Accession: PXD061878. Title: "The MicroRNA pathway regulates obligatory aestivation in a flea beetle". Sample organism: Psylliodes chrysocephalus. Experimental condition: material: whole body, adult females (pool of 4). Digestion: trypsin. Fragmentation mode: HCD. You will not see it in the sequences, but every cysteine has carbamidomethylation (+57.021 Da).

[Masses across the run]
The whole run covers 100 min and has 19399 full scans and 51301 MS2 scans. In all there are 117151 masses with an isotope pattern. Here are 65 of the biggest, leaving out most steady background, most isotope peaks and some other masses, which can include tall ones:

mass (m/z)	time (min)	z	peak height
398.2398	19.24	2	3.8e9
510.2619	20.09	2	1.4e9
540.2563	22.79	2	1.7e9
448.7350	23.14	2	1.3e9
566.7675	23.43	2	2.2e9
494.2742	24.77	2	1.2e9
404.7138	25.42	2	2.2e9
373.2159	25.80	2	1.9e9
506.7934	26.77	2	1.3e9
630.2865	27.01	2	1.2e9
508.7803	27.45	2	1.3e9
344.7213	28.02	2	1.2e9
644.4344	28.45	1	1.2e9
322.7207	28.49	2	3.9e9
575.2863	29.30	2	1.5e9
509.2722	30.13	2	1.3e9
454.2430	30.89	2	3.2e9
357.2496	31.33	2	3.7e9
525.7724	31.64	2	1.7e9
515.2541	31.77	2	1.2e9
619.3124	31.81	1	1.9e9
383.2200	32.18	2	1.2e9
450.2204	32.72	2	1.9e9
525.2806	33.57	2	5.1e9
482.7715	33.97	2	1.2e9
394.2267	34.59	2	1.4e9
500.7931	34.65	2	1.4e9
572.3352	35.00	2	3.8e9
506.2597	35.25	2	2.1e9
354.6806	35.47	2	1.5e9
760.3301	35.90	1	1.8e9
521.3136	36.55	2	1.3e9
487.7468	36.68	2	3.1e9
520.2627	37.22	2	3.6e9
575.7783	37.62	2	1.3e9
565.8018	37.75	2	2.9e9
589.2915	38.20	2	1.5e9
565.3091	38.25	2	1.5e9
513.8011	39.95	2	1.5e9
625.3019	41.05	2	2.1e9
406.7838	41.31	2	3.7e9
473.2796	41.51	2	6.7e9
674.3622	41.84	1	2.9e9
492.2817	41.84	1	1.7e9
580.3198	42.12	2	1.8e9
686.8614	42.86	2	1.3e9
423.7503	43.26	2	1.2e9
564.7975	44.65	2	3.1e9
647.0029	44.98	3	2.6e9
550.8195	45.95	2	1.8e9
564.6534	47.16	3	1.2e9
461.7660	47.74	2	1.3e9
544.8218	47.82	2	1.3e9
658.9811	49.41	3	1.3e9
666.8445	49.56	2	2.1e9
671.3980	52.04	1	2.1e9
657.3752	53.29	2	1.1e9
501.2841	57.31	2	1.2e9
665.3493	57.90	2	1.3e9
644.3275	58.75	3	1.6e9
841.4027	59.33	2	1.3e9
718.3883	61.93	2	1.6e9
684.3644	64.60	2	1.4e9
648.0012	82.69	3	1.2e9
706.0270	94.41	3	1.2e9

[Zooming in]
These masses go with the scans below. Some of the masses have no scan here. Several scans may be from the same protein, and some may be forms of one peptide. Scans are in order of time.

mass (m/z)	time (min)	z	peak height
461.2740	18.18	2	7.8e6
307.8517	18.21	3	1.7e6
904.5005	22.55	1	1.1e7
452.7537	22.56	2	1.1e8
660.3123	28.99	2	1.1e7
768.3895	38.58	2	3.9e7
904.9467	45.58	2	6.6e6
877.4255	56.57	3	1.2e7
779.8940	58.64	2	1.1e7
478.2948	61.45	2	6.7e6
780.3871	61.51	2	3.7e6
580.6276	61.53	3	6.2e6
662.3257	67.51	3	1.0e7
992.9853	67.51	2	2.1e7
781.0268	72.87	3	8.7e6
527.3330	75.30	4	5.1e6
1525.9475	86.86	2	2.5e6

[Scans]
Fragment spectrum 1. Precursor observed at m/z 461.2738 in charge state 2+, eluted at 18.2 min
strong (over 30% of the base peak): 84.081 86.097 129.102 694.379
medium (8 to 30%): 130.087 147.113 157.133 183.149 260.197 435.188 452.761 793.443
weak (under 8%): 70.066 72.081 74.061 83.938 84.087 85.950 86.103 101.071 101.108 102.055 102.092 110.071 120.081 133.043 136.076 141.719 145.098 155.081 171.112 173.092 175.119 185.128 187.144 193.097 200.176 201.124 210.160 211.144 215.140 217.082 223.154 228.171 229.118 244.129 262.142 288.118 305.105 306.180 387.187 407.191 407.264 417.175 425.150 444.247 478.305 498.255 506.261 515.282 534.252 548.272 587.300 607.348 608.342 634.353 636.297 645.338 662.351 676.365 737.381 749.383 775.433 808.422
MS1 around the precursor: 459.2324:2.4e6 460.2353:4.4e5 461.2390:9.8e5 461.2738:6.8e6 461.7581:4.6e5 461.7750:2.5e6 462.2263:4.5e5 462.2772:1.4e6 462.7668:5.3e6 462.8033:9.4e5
Sequence: KVSEAFIK (99%)
Fragment ions: {"147.113": "y1", "260.197": "y2", "407.264": "y3", "478.305": "y4", "607.348": "y5", "694.379": "y6", "793.443": "y7", "228.171": "b2", "444.247": "b4", "515.282": "b5", "662.351": "b6", "775.433": "b7", "129.102": "y1-18", "130.087": "y1-17", "676.365": "y6-18", "210.160": "b2-18", "211.144": "b2-17", "498.255": "b5-17", "101.108": "a1", "200.176": "a2", "634.353": "a6", "452.761": "precursor-17^2", "217.082": "int. SE", "288.118": "int. SEA", "387.187": "int. VSEA", "435.188": "int. SEAF", "72.081": "imm(V)", "84.081": "imm(K-17)", "86.097": "imm(L/I)", "102.055": "imm(E)", "120.081": "imm(F)"}

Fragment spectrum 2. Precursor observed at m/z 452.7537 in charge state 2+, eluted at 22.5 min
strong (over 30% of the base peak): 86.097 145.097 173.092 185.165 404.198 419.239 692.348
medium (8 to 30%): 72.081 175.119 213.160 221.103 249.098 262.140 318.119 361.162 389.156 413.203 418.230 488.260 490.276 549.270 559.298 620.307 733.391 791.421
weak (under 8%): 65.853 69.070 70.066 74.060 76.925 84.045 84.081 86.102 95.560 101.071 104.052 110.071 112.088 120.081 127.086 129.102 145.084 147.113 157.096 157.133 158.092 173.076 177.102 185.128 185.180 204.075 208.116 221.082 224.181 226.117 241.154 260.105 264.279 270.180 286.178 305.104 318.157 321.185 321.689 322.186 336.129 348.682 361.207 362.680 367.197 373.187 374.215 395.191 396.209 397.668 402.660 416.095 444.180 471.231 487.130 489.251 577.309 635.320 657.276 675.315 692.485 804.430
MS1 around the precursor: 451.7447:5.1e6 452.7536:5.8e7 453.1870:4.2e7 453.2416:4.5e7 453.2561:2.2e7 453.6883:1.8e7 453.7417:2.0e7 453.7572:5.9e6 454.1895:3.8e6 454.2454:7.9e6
Sequence: IVGFNAQR (99%)
Fragment ions: {"175.119": "y1", "374.215": "y3", "488.260": "y4", "635.320": "y5", "692.348": "y6", "791.421": "y7", "396.209": "y7^2", "213.160": "b2", "270.180": "b3", "158.092": "y1-17", "471.231": "y4-17", "675.315": "y6-17", "185.165": "a2", "129.102": "int. VG-28", "157.096": "int. VG", "72.081": "imm(V)", "84.045": "imm(Q-17)", "86.097": "imm(L/I)", "101.071": "imm(Q)", "112.088": "imm(R-17)", "120.081": "imm(F)"}

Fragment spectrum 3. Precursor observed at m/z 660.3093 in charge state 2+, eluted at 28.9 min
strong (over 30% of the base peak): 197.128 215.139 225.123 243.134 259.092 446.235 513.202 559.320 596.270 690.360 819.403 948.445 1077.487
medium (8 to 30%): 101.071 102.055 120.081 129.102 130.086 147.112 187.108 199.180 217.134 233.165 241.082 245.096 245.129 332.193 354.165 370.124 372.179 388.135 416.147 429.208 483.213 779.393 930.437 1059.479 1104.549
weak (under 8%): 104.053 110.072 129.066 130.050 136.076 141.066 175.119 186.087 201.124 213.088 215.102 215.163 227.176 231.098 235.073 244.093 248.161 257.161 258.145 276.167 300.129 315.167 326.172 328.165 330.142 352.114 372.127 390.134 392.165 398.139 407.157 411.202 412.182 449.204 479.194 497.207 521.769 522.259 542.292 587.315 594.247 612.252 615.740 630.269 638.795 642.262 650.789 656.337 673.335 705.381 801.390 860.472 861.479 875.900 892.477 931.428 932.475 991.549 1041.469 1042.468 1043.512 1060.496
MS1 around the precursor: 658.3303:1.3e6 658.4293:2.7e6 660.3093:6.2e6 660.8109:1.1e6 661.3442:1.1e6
Sequence: ELEEEMLNGQK (99%)
Fragment ions: {"147.112": "y1", "332.193": "y3", "446.235": "y4", "559.320": "y5", "690.360": "y6", "819.403": "y7", "948.445": "y8", "1077.487": "y9", "243.134": "b2", "372.179": "b3", "129.102": "y1-18", "130.086": "y1-17", "257.161": "y2-18", "258.145": "y2-17", "315.167": "y3-17", "429.208": "y4-17", "542.292": "y5-17", "673.335": "y6-17", "801.390": "y7-18", "930.437": "y8-18", "1059.479": "y9-18", "225.123": "b2-18", "354.165": "b3-18", "483.213": "b4-18", "612.252": "b5-18", "102.055": "a1", "215.139": "a2", "186.087": "int. GQ", "231.098": "int. EE-28", "241.082": "int. EE-18", "245.129": "int. ML", "259.092": "int. EE", "300.129": "int. NGQ", "370.124": "int. EEE-18", "388.135": "int. EEE", "390.134": "int. EEM", "101.071": "imm(Q)", "104.053": "imm(M)"}

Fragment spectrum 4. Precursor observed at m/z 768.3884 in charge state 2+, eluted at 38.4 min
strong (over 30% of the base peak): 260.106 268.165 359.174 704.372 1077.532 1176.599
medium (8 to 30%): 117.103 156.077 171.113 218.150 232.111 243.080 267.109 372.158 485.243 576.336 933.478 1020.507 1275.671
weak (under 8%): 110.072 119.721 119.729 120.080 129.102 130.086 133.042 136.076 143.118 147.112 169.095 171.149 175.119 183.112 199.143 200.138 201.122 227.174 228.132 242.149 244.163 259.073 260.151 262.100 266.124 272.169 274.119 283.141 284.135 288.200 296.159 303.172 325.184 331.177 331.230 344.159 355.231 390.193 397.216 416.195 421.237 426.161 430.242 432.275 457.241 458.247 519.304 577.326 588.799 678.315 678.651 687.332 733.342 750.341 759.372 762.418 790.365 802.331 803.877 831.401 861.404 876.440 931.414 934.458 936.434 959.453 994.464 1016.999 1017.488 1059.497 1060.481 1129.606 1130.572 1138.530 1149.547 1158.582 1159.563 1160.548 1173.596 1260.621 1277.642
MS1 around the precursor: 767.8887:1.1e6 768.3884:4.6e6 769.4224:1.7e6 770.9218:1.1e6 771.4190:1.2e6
Sequence: VCVVGSGNWGSTIAK as its M+1 isotope (99%)
Fragment ions: {"147.112": "y1", "218.150": "y2", "331.230": "y3", "432.275": "y4", "519.304": "y5", "576.336": "y6", "762.418": "y7", "876.440": "y8", "933.478": "y9", "1020.507": "y10", "1077.532": "y11", "1176.599": "y12", "588.799": "y12^2", "1275.671": "y13", "260.106": "b2", "359.174": "b3", "458.247": "b4", "959.453": "b9", "129.102": "y1-18", "130.086": "y1-17", "200.138": "y2-18", "201.122": "y2-17", "1158.582": "y12-18", "1159.563": "y12-17", "232.111": "a2", "331.177": "a3", "759.372": "precursor-17^2", "171.149": "int. VV-28", "199.143": "int. VV", "416.195": "int. CVVG", "133.042": "imm(C(cam))"}

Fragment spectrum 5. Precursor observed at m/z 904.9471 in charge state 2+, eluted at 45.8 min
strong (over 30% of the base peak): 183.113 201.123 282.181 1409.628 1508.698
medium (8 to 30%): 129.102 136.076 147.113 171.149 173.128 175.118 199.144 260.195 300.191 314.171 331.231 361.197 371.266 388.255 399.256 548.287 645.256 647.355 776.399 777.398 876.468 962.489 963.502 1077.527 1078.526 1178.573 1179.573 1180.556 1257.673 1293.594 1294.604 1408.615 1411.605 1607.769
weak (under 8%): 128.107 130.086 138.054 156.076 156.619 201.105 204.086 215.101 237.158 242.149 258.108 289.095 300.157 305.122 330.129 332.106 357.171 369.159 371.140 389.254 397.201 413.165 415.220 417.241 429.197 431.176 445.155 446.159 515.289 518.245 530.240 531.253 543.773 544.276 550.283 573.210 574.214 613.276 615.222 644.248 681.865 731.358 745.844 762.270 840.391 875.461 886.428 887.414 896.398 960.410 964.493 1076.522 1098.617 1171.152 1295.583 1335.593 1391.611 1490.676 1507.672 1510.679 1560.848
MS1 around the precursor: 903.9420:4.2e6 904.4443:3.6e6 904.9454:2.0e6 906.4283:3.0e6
Sequence: VTVVDDTDSVEVCGALK as its M+2 isotope (99%)
Fragment ions: {"147.113": "y1", "260.195": "y2", "331.231": "y3", "388.255": "y4", "548.287": "y5", "647.355": "y6", "776.399": "y7", "875.461": "y8", "962.489": "y9", "1077.527": "y10", "1178.573": "y11", "1293.594": "y12", "1408.615": "y13", "1507.672": "y14", "201.123": "b2", "300.191": "b3", "399.256": "b4", "129.102": "y1-18", "130.086": "y1-17", "531.253": "y5-17", "1391.611": "y13-17", "1490.676": "y14-17", "745.844": "y14-17^2", "183.113": "b2-18", "282.181": "b3-18", "173.128": "a2", "371.266": "a4", "171.149": "int. VV-28", "199.144": "int. VV", "215.101": "int. VD", "242.149": "int. GAL", "289.095": "int. CGA", "314.171": "int. VVD", "330.129": "int. VDD", "332.106": "int. DDT", "415.220": "int. TVVD", "429.197": "int. VVDD", "431.176": "int. VDDT", "777.398": "y7 isotope", "876.468": "y8 isotope", "1078.526": "y10 isotope", "1179.573": "y11 isotope", "1294.604": "y12 isotope", "1409.628": "y13 isotope"}

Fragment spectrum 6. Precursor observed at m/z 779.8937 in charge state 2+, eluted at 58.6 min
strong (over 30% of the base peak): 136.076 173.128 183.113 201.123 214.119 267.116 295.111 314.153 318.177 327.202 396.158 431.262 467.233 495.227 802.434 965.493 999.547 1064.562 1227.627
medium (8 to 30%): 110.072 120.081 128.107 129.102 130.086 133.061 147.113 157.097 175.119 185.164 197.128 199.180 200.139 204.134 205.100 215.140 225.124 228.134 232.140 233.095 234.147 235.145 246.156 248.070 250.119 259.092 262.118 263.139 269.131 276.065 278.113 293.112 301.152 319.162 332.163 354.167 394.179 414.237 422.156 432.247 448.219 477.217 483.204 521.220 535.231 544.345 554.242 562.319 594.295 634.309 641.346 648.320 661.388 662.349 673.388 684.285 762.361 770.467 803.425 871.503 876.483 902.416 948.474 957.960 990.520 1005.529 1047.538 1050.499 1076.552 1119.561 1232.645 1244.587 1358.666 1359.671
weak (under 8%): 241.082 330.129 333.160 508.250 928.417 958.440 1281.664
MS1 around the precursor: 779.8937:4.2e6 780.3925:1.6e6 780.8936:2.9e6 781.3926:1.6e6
Sequence: VTMYVYEEIINGK (99%)
Fragment ions: {"147.113": "y1", "204.134": "y2", "318.177": "y3", "431.262": "y4", "544.345": "y5", "673.388": "y6", "802.434": "y7", "965.493": "y8", "1064.562": "y9", "1227.627": "y10", "1358.666": "y11", "201.123": "b2", "332.163": "b3", "495.227": "b4", "594.295": "b5", "129.102": "y1-18", "130.086": "y1-17", "301.152": "y3-17", "414.237": "y4-17", "948.474": "y8-17", "1047.538": "y9-17", "183.113": "b2-18", "314.153": "b3-18", "477.217": "b4-18", "173.128": "a2", "467.233": "a4", "200.139": "int. IN-28", "205.100": "int. TM-28", "228.134": "int. IN", "233.095": "int. TM", "235.145": "int. YV-28", "241.082": "int. EE-18", "259.092": "int. EE", "263.139": "int. YV", "267.116": "int. MY-28", "293.112": "int. YE", "295.111": "int. MY", "394.179": "int. MYV", "396.158": "int. TMY", "422.156": "int. YEE", "521.220": "int. VYEE", "136.076": "imm(Y)", "1359.671": "y11 isotope"}

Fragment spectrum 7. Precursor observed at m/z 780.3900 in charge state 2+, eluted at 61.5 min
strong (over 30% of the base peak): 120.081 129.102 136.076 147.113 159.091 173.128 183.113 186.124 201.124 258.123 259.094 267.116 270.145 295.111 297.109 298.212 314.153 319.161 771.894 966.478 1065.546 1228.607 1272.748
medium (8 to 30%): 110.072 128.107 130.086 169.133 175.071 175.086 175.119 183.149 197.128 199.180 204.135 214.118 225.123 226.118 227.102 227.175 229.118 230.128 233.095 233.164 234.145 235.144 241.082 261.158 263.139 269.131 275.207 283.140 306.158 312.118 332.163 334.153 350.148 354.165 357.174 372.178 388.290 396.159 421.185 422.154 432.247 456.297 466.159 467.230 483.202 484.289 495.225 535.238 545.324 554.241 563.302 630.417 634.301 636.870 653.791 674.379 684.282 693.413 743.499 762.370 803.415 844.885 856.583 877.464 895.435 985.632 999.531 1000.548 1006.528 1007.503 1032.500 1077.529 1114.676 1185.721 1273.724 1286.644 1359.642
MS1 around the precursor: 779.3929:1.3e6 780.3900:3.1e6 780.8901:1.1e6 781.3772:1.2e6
Compared with scan 6, this peptide measures about 0.99 Da heavier. The peaks in common include scan 6's b2, b3, b4, y1 and y2. Moved by the same mass: scan 6's y3 to 319.161, y4 to 432.247, y5 to 545.324, y6 to 674.379, y7 to 803.415.
Sequence: VTMYVYEEIIN(+0.98)GK (99%)
Fragment ions: {"147.113": "y1", "204.135": "y2", "319.161": "y3", "432.247": "y4", "545.324": "y5", "674.379": "y6", "803.415": "y7", "966.478": "y8", "1065.546": "y9", "1228.607": "y10", "1359.642": "y11", "201.124": "b2", "332.163": "b3", "495.225": "b4", "129.102": "y1-18", "130.086": "y1-17", "186.124": "y2-18", "183.113": "b2-18", "314.153": "b3-18", "173.128": "a2", "467.230": "a4", "354.165": "int. EEI-18", "372.178": "int. EEI", "396.159": "int. TMY", "422.154": "int. YEE", "535.238": "int. YEEI", "136.076": "imm(Y)"}

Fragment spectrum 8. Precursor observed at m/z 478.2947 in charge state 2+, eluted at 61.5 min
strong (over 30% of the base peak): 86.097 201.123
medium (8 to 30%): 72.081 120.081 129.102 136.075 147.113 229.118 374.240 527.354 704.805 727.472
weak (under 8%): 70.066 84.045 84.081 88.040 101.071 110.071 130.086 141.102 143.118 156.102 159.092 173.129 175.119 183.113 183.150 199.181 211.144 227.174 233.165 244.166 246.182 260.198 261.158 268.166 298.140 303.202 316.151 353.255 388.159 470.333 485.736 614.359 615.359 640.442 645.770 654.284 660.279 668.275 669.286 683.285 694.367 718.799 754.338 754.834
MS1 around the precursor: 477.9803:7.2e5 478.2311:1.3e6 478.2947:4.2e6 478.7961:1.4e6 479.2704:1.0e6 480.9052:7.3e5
Sequence: DISLGPLLK (99%)
Fragment ions: {"147.113": "y1", "260.198": "y2", "470.333": "y4", "527.354": "y5", "640.442": "y6", "727.472": "y7", "229.118": "b2", "316.151": "b3", "129.102": "y1-18", "130.086": "y1-17", "298.140": "b3-18", "88.040": "a1", "201.123": "a2", "183.150": "int. PL-28", "199.181": "int. LL-28", "211.144": "int. PL", "227.174": "int. LL", "268.166": "int. LGP", "70.066": "imm(P)", "84.081": "imm(K-17)", "86.097": "imm(L/I)"}

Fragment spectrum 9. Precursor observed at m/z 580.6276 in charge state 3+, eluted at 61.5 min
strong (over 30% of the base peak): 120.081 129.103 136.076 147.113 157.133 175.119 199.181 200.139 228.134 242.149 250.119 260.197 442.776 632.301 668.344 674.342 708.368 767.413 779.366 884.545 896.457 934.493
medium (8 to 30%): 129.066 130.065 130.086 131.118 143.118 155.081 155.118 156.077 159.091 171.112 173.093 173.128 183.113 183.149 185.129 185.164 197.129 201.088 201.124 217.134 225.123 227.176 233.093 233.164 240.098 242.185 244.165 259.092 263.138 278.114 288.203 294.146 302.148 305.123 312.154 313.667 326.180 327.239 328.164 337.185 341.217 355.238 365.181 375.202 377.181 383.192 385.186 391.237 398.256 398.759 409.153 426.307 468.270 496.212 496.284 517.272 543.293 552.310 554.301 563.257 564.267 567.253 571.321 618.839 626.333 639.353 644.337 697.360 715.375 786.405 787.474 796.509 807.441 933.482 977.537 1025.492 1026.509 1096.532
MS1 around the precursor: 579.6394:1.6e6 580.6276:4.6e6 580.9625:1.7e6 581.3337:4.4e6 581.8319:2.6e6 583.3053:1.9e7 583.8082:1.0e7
Sequence: LQGPFTAEEVNYMLK (99%)
Fragment ions: {"147.113": "y1", "260.197": "y2", "391.237": "y3", "554.301": "y4", "668.344": "y5", "767.413": "y6", "896.457": "y7", "1025.492": "y8", "1096.532": "y9", "242.149": "b2", "543.293": "b5", "644.337": "b6", "715.375": "b7", "129.103": "y1-18", "130.086": "y1-17", "242.185": "y2-18", "225.123": "b2-17", "626.333": "b6-18", "697.360": "b7-18", "302.148": "int. GPF", "377.181": "int. VNY", "409.153": "int. NYM", "120.081": "imm(F)", "136.076": "imm(Y)"}

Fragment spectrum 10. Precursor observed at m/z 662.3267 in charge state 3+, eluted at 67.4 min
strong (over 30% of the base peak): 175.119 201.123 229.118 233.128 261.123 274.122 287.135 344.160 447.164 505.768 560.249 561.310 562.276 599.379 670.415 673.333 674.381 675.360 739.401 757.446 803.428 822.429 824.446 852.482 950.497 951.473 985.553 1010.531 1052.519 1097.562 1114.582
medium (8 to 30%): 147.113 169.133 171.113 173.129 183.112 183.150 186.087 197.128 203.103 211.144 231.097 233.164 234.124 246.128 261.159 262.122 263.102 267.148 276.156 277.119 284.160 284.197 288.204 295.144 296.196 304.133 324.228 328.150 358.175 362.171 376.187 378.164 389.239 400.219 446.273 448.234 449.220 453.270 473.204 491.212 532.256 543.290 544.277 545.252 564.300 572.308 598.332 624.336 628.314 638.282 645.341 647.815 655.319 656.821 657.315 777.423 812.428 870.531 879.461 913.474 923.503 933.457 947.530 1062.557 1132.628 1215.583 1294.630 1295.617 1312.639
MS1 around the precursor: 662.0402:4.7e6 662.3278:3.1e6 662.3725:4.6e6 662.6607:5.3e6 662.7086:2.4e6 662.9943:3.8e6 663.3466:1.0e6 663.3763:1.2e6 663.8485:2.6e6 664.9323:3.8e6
Sequence: ICTGQIPYTEFINCIR (99%)
Fragment ions: {"175.119": "y1", "288.204": "y2", "448.234": "y3", "562.276": "y4", "675.360": "y5", "822.429": "y6", "951.473": "y7", "1052.519": "y8", "1215.583": "y9", "1312.639": "y10", "656.821": "y10^2", "274.122": "b2", "560.249": "b5", "673.333": "b6", "933.457": "b8", "545.252": "y4-17", "1294.630": "y10-18", "1295.617": "y10-17", "647.815": "y10-18^2", "655.319": "b6-18", "246.128": "a2", "532.256": "a5", "645.341": "a6", "287.135": "int. TGQ", "344.160": "int. PYT-18", "362.171": "int. PYT", "378.164": "int. TEF", "400.219": "int. TGQI", "447.164": "int. CTGQ", "491.212": "int. PYTE", "638.282": "int. PYTEF"}
Probable co-eluting peptide: KSPTEPVLFDLSAPLLEK, charge 3, m/z 662.04; its peaks: y1 147.113, y2 276.156, y3 389.239, y5 599.379, y6 670.415, b7 739.401, y7 757.446, b8 852.482, y8 870.531, y9 985.553, b10 1114.582, y10 1132.628

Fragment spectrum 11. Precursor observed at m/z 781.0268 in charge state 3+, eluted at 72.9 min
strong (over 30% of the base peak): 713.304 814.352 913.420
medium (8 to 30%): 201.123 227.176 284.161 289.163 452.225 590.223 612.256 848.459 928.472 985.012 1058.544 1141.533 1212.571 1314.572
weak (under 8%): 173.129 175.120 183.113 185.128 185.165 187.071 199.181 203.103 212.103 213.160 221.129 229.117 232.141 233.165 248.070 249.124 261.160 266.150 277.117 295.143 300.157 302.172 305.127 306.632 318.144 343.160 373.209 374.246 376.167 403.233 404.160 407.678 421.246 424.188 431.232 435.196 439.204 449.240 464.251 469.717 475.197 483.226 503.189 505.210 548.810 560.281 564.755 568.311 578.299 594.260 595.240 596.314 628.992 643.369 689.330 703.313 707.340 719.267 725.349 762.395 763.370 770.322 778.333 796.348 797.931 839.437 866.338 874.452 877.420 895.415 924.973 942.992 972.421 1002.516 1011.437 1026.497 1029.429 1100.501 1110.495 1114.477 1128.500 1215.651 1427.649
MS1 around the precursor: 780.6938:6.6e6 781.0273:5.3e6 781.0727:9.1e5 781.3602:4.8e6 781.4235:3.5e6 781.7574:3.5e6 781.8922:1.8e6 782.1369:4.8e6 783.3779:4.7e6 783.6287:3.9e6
Sequence: LSTFFESCGVADLVTTCYGGR as its M+1 isotope (99%)
Fragment ions: {"175.120": "y1", "232.141": "y2", "289.163": "y3", "452.225": "y4", "612.256": "y5", "306.632": "y5^2", "713.304": "y6", "814.352": "y7", "407.678": "y7^2", "913.420": "y8", "1026.497": "y9", "1141.533": "y10", "1212.571": "y11", "201.123": "b2", "302.172": "b3", "449.240": "b4", "596.314": "b5", "725.349": "b6", "972.421": "b8", "1029.429": "b9", "1128.500": "b10", "1314.572": "b12", "1427.649": "b13", "435.196": "y4-17", "796.348": "y7-18", "895.415": "y8-18", "183.113": "b2-18", "284.161": "b3-18", "431.232": "b4-18", "578.299": "b5-18", "707.340": "b6-18", "1011.437": "b9-18", "1110.495": "b10-18", "173.129": "a2", "421.246": "a4", "568.311": "a5", "1100.501": "a10", "185.165": "int. LV-28", "187.071": "int. AD", "203.103": "int. TT", "213.160": "int. LV", "221.129": "int. TF-28", "229.117": "int. DL", "248.070": "int. SC", "249.124": "int. TF", "277.117": "int. FE", "295.143": "int. FF", "300.157": "int. ADL", "343.160": "int. GVAD", "404.160": "int. SCGV", "424.188": "int. FFE", "483.226": "int. STFF"}

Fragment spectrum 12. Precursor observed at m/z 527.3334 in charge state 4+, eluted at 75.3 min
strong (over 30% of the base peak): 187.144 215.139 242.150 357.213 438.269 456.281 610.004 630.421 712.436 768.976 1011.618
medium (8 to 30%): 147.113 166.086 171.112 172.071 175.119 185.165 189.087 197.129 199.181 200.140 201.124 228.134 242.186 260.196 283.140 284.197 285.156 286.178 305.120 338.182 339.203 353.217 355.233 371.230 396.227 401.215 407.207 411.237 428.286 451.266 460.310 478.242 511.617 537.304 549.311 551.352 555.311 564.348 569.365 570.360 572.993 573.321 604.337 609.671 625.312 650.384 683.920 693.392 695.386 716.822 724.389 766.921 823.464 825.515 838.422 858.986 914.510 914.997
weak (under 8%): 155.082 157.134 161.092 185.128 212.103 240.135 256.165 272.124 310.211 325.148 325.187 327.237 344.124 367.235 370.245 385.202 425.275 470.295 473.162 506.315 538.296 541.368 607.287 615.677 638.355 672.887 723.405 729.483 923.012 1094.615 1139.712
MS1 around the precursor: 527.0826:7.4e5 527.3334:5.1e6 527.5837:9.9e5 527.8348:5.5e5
Sequence: TLAAVLLGNIKPNAVGLSLIK as its M+1 isotope (99%)
Fragment ions: {"147.113": "y1", "260.196": "y2", "187.144": "y3^2", "460.310": "y4", "630.421": "y6", "729.483": "y7", "1011.618": "y10", "506.315": "y10^2", "1139.712": "y11", "570.360": "y11^2", "683.920": "y13^2", "712.436": "y14^2", "768.976": "y15^2", "825.515": "y16^2", "215.139": "b2", "286.178": "b3", "357.213": "b4", "456.281": "b5", "569.365": "b6", "242.186": "y2-18", "197.129": "b2-18", "339.203": "b4-18", "438.269": "b5-18", "551.352": "b6-18", "428.286": "a5", "541.368": "a6", "157.134": "int. LA-28", "171.112": "int. AV", "172.071": "int. GN", "185.128": "int. LA", "200.140": "int. NI-28", "201.124": "int. LS", "212.103": "int. PN", "228.134": "int. NI", "242.150": "int. AAV", "256.165": "int. LAA", "283.140": "int. PNA", "284.197": "int. AVL", "285.156": "int. LGN", "355.233": "int. LAAV", "371.230": "int. GLSL", "411.237": "int. KPNA"}

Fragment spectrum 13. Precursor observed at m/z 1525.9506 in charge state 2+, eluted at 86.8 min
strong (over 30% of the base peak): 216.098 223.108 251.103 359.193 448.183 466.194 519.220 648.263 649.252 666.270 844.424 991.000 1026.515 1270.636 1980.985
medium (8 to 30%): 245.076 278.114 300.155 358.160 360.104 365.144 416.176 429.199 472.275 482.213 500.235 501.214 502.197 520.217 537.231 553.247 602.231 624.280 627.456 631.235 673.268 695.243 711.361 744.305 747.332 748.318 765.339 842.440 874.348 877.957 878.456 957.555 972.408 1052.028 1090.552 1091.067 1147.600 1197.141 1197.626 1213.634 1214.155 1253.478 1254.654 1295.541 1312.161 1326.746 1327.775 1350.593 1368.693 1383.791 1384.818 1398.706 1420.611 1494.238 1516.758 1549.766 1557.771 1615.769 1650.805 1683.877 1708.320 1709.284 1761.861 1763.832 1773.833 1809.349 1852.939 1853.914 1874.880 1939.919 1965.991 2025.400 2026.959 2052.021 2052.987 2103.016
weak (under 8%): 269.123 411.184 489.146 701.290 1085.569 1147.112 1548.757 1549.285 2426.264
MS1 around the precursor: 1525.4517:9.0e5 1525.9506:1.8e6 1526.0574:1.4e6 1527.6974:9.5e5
Sequence: no confident match

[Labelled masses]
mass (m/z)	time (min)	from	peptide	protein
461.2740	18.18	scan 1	KVSEAFIK	Glycerol-3-phosphate dehydrogenase [NAD(+)] (A0A9P0GG49)
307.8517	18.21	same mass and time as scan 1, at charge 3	KVSEAFIK	Glycerol-3-phosphate dehydrogenase [NAD(+)] (A0A9P0GG49)
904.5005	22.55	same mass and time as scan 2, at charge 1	IVGFNAQR	Glycerol-3-phosphate dehydrogenase [NAD(+)] (A0A9P0GG49)
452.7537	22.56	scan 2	IVGFNAQR	Glycerol-3-phosphate dehydrogenase [NAD(+)] (A0A9P0GG49)
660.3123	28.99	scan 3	ELEEEMLNGQK	Glycerol-3-phosphate dehydrogenase [NAD(+)] (A0A9P0GG49)
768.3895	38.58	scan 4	VCVVGSGNWGSTIAK as its M+1 isotope	Glycerol-3-phosphate dehydrogenase [NAD(+)] (A0A9P0GG49)
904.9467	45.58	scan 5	VTVVDDTDSVEVCGALK as its M+2 isotope	Glycerol-3-phosphate dehydrogenase [NAD(+)] (A0A9P0GG49)
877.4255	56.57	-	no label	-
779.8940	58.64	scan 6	VTMYVYEEIINGK	Glycerol-3-phosphate dehydrogenase [NAD(+)] (A0A9P0GG49)
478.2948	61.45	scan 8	DISLGPLLK	Glycerol-3-phosphate dehydrogenase [NAD(+)] (A0A9P0GG49)
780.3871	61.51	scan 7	VTMYVYEEIIN(+0.98)GK	Glycerol-3-phosphate dehydrogenase [NAD(+)] (A0A9P0GG49)
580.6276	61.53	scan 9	LQGPFTAEEVNYMLK	Glycerol-3-phosphate dehydrogenase [NAD(+)] (A0A9P0GG49)
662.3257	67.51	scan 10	ICTGQIPYTEFINCIR	Glycerol-3-phosphate dehydrogenase [NAD(+)] (A0A9P0GG49)
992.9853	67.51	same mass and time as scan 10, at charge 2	ICTGQIPYTEFINCIR	Glycerol-3-phosphate dehydrogenase [NAD(+)] (A0A9P0GG49)
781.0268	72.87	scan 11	LSTFFESCGVADLVTTCYGGR as its M+1 isotope	Glycerol-3-phosphate dehydrogenase [NAD(+)] (A0A9P0GG49)
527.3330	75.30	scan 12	TLAAVLLGNIKPNAVGLSLIK as its M+1 isotope	Glycerol-3-phosphate dehydrogenase [NAD(+)] (A0A9P0GG49)
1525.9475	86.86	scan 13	no label	-

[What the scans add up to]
- Scans 1, 2, 3, 4, 5, 6, 7, 8, 9, 10, 11 and 12: 11 peptides of Glycerol-3-phosphate dehydrogenase [NAD(+)] (PSYICH_LOCUS12069, A0A9P0GG49). These scans cover residues 76-98, 106-118, 170-190, 241-249, 259-275, 319-339, 342-349, 356-381 and 398-413 of its 438 residues.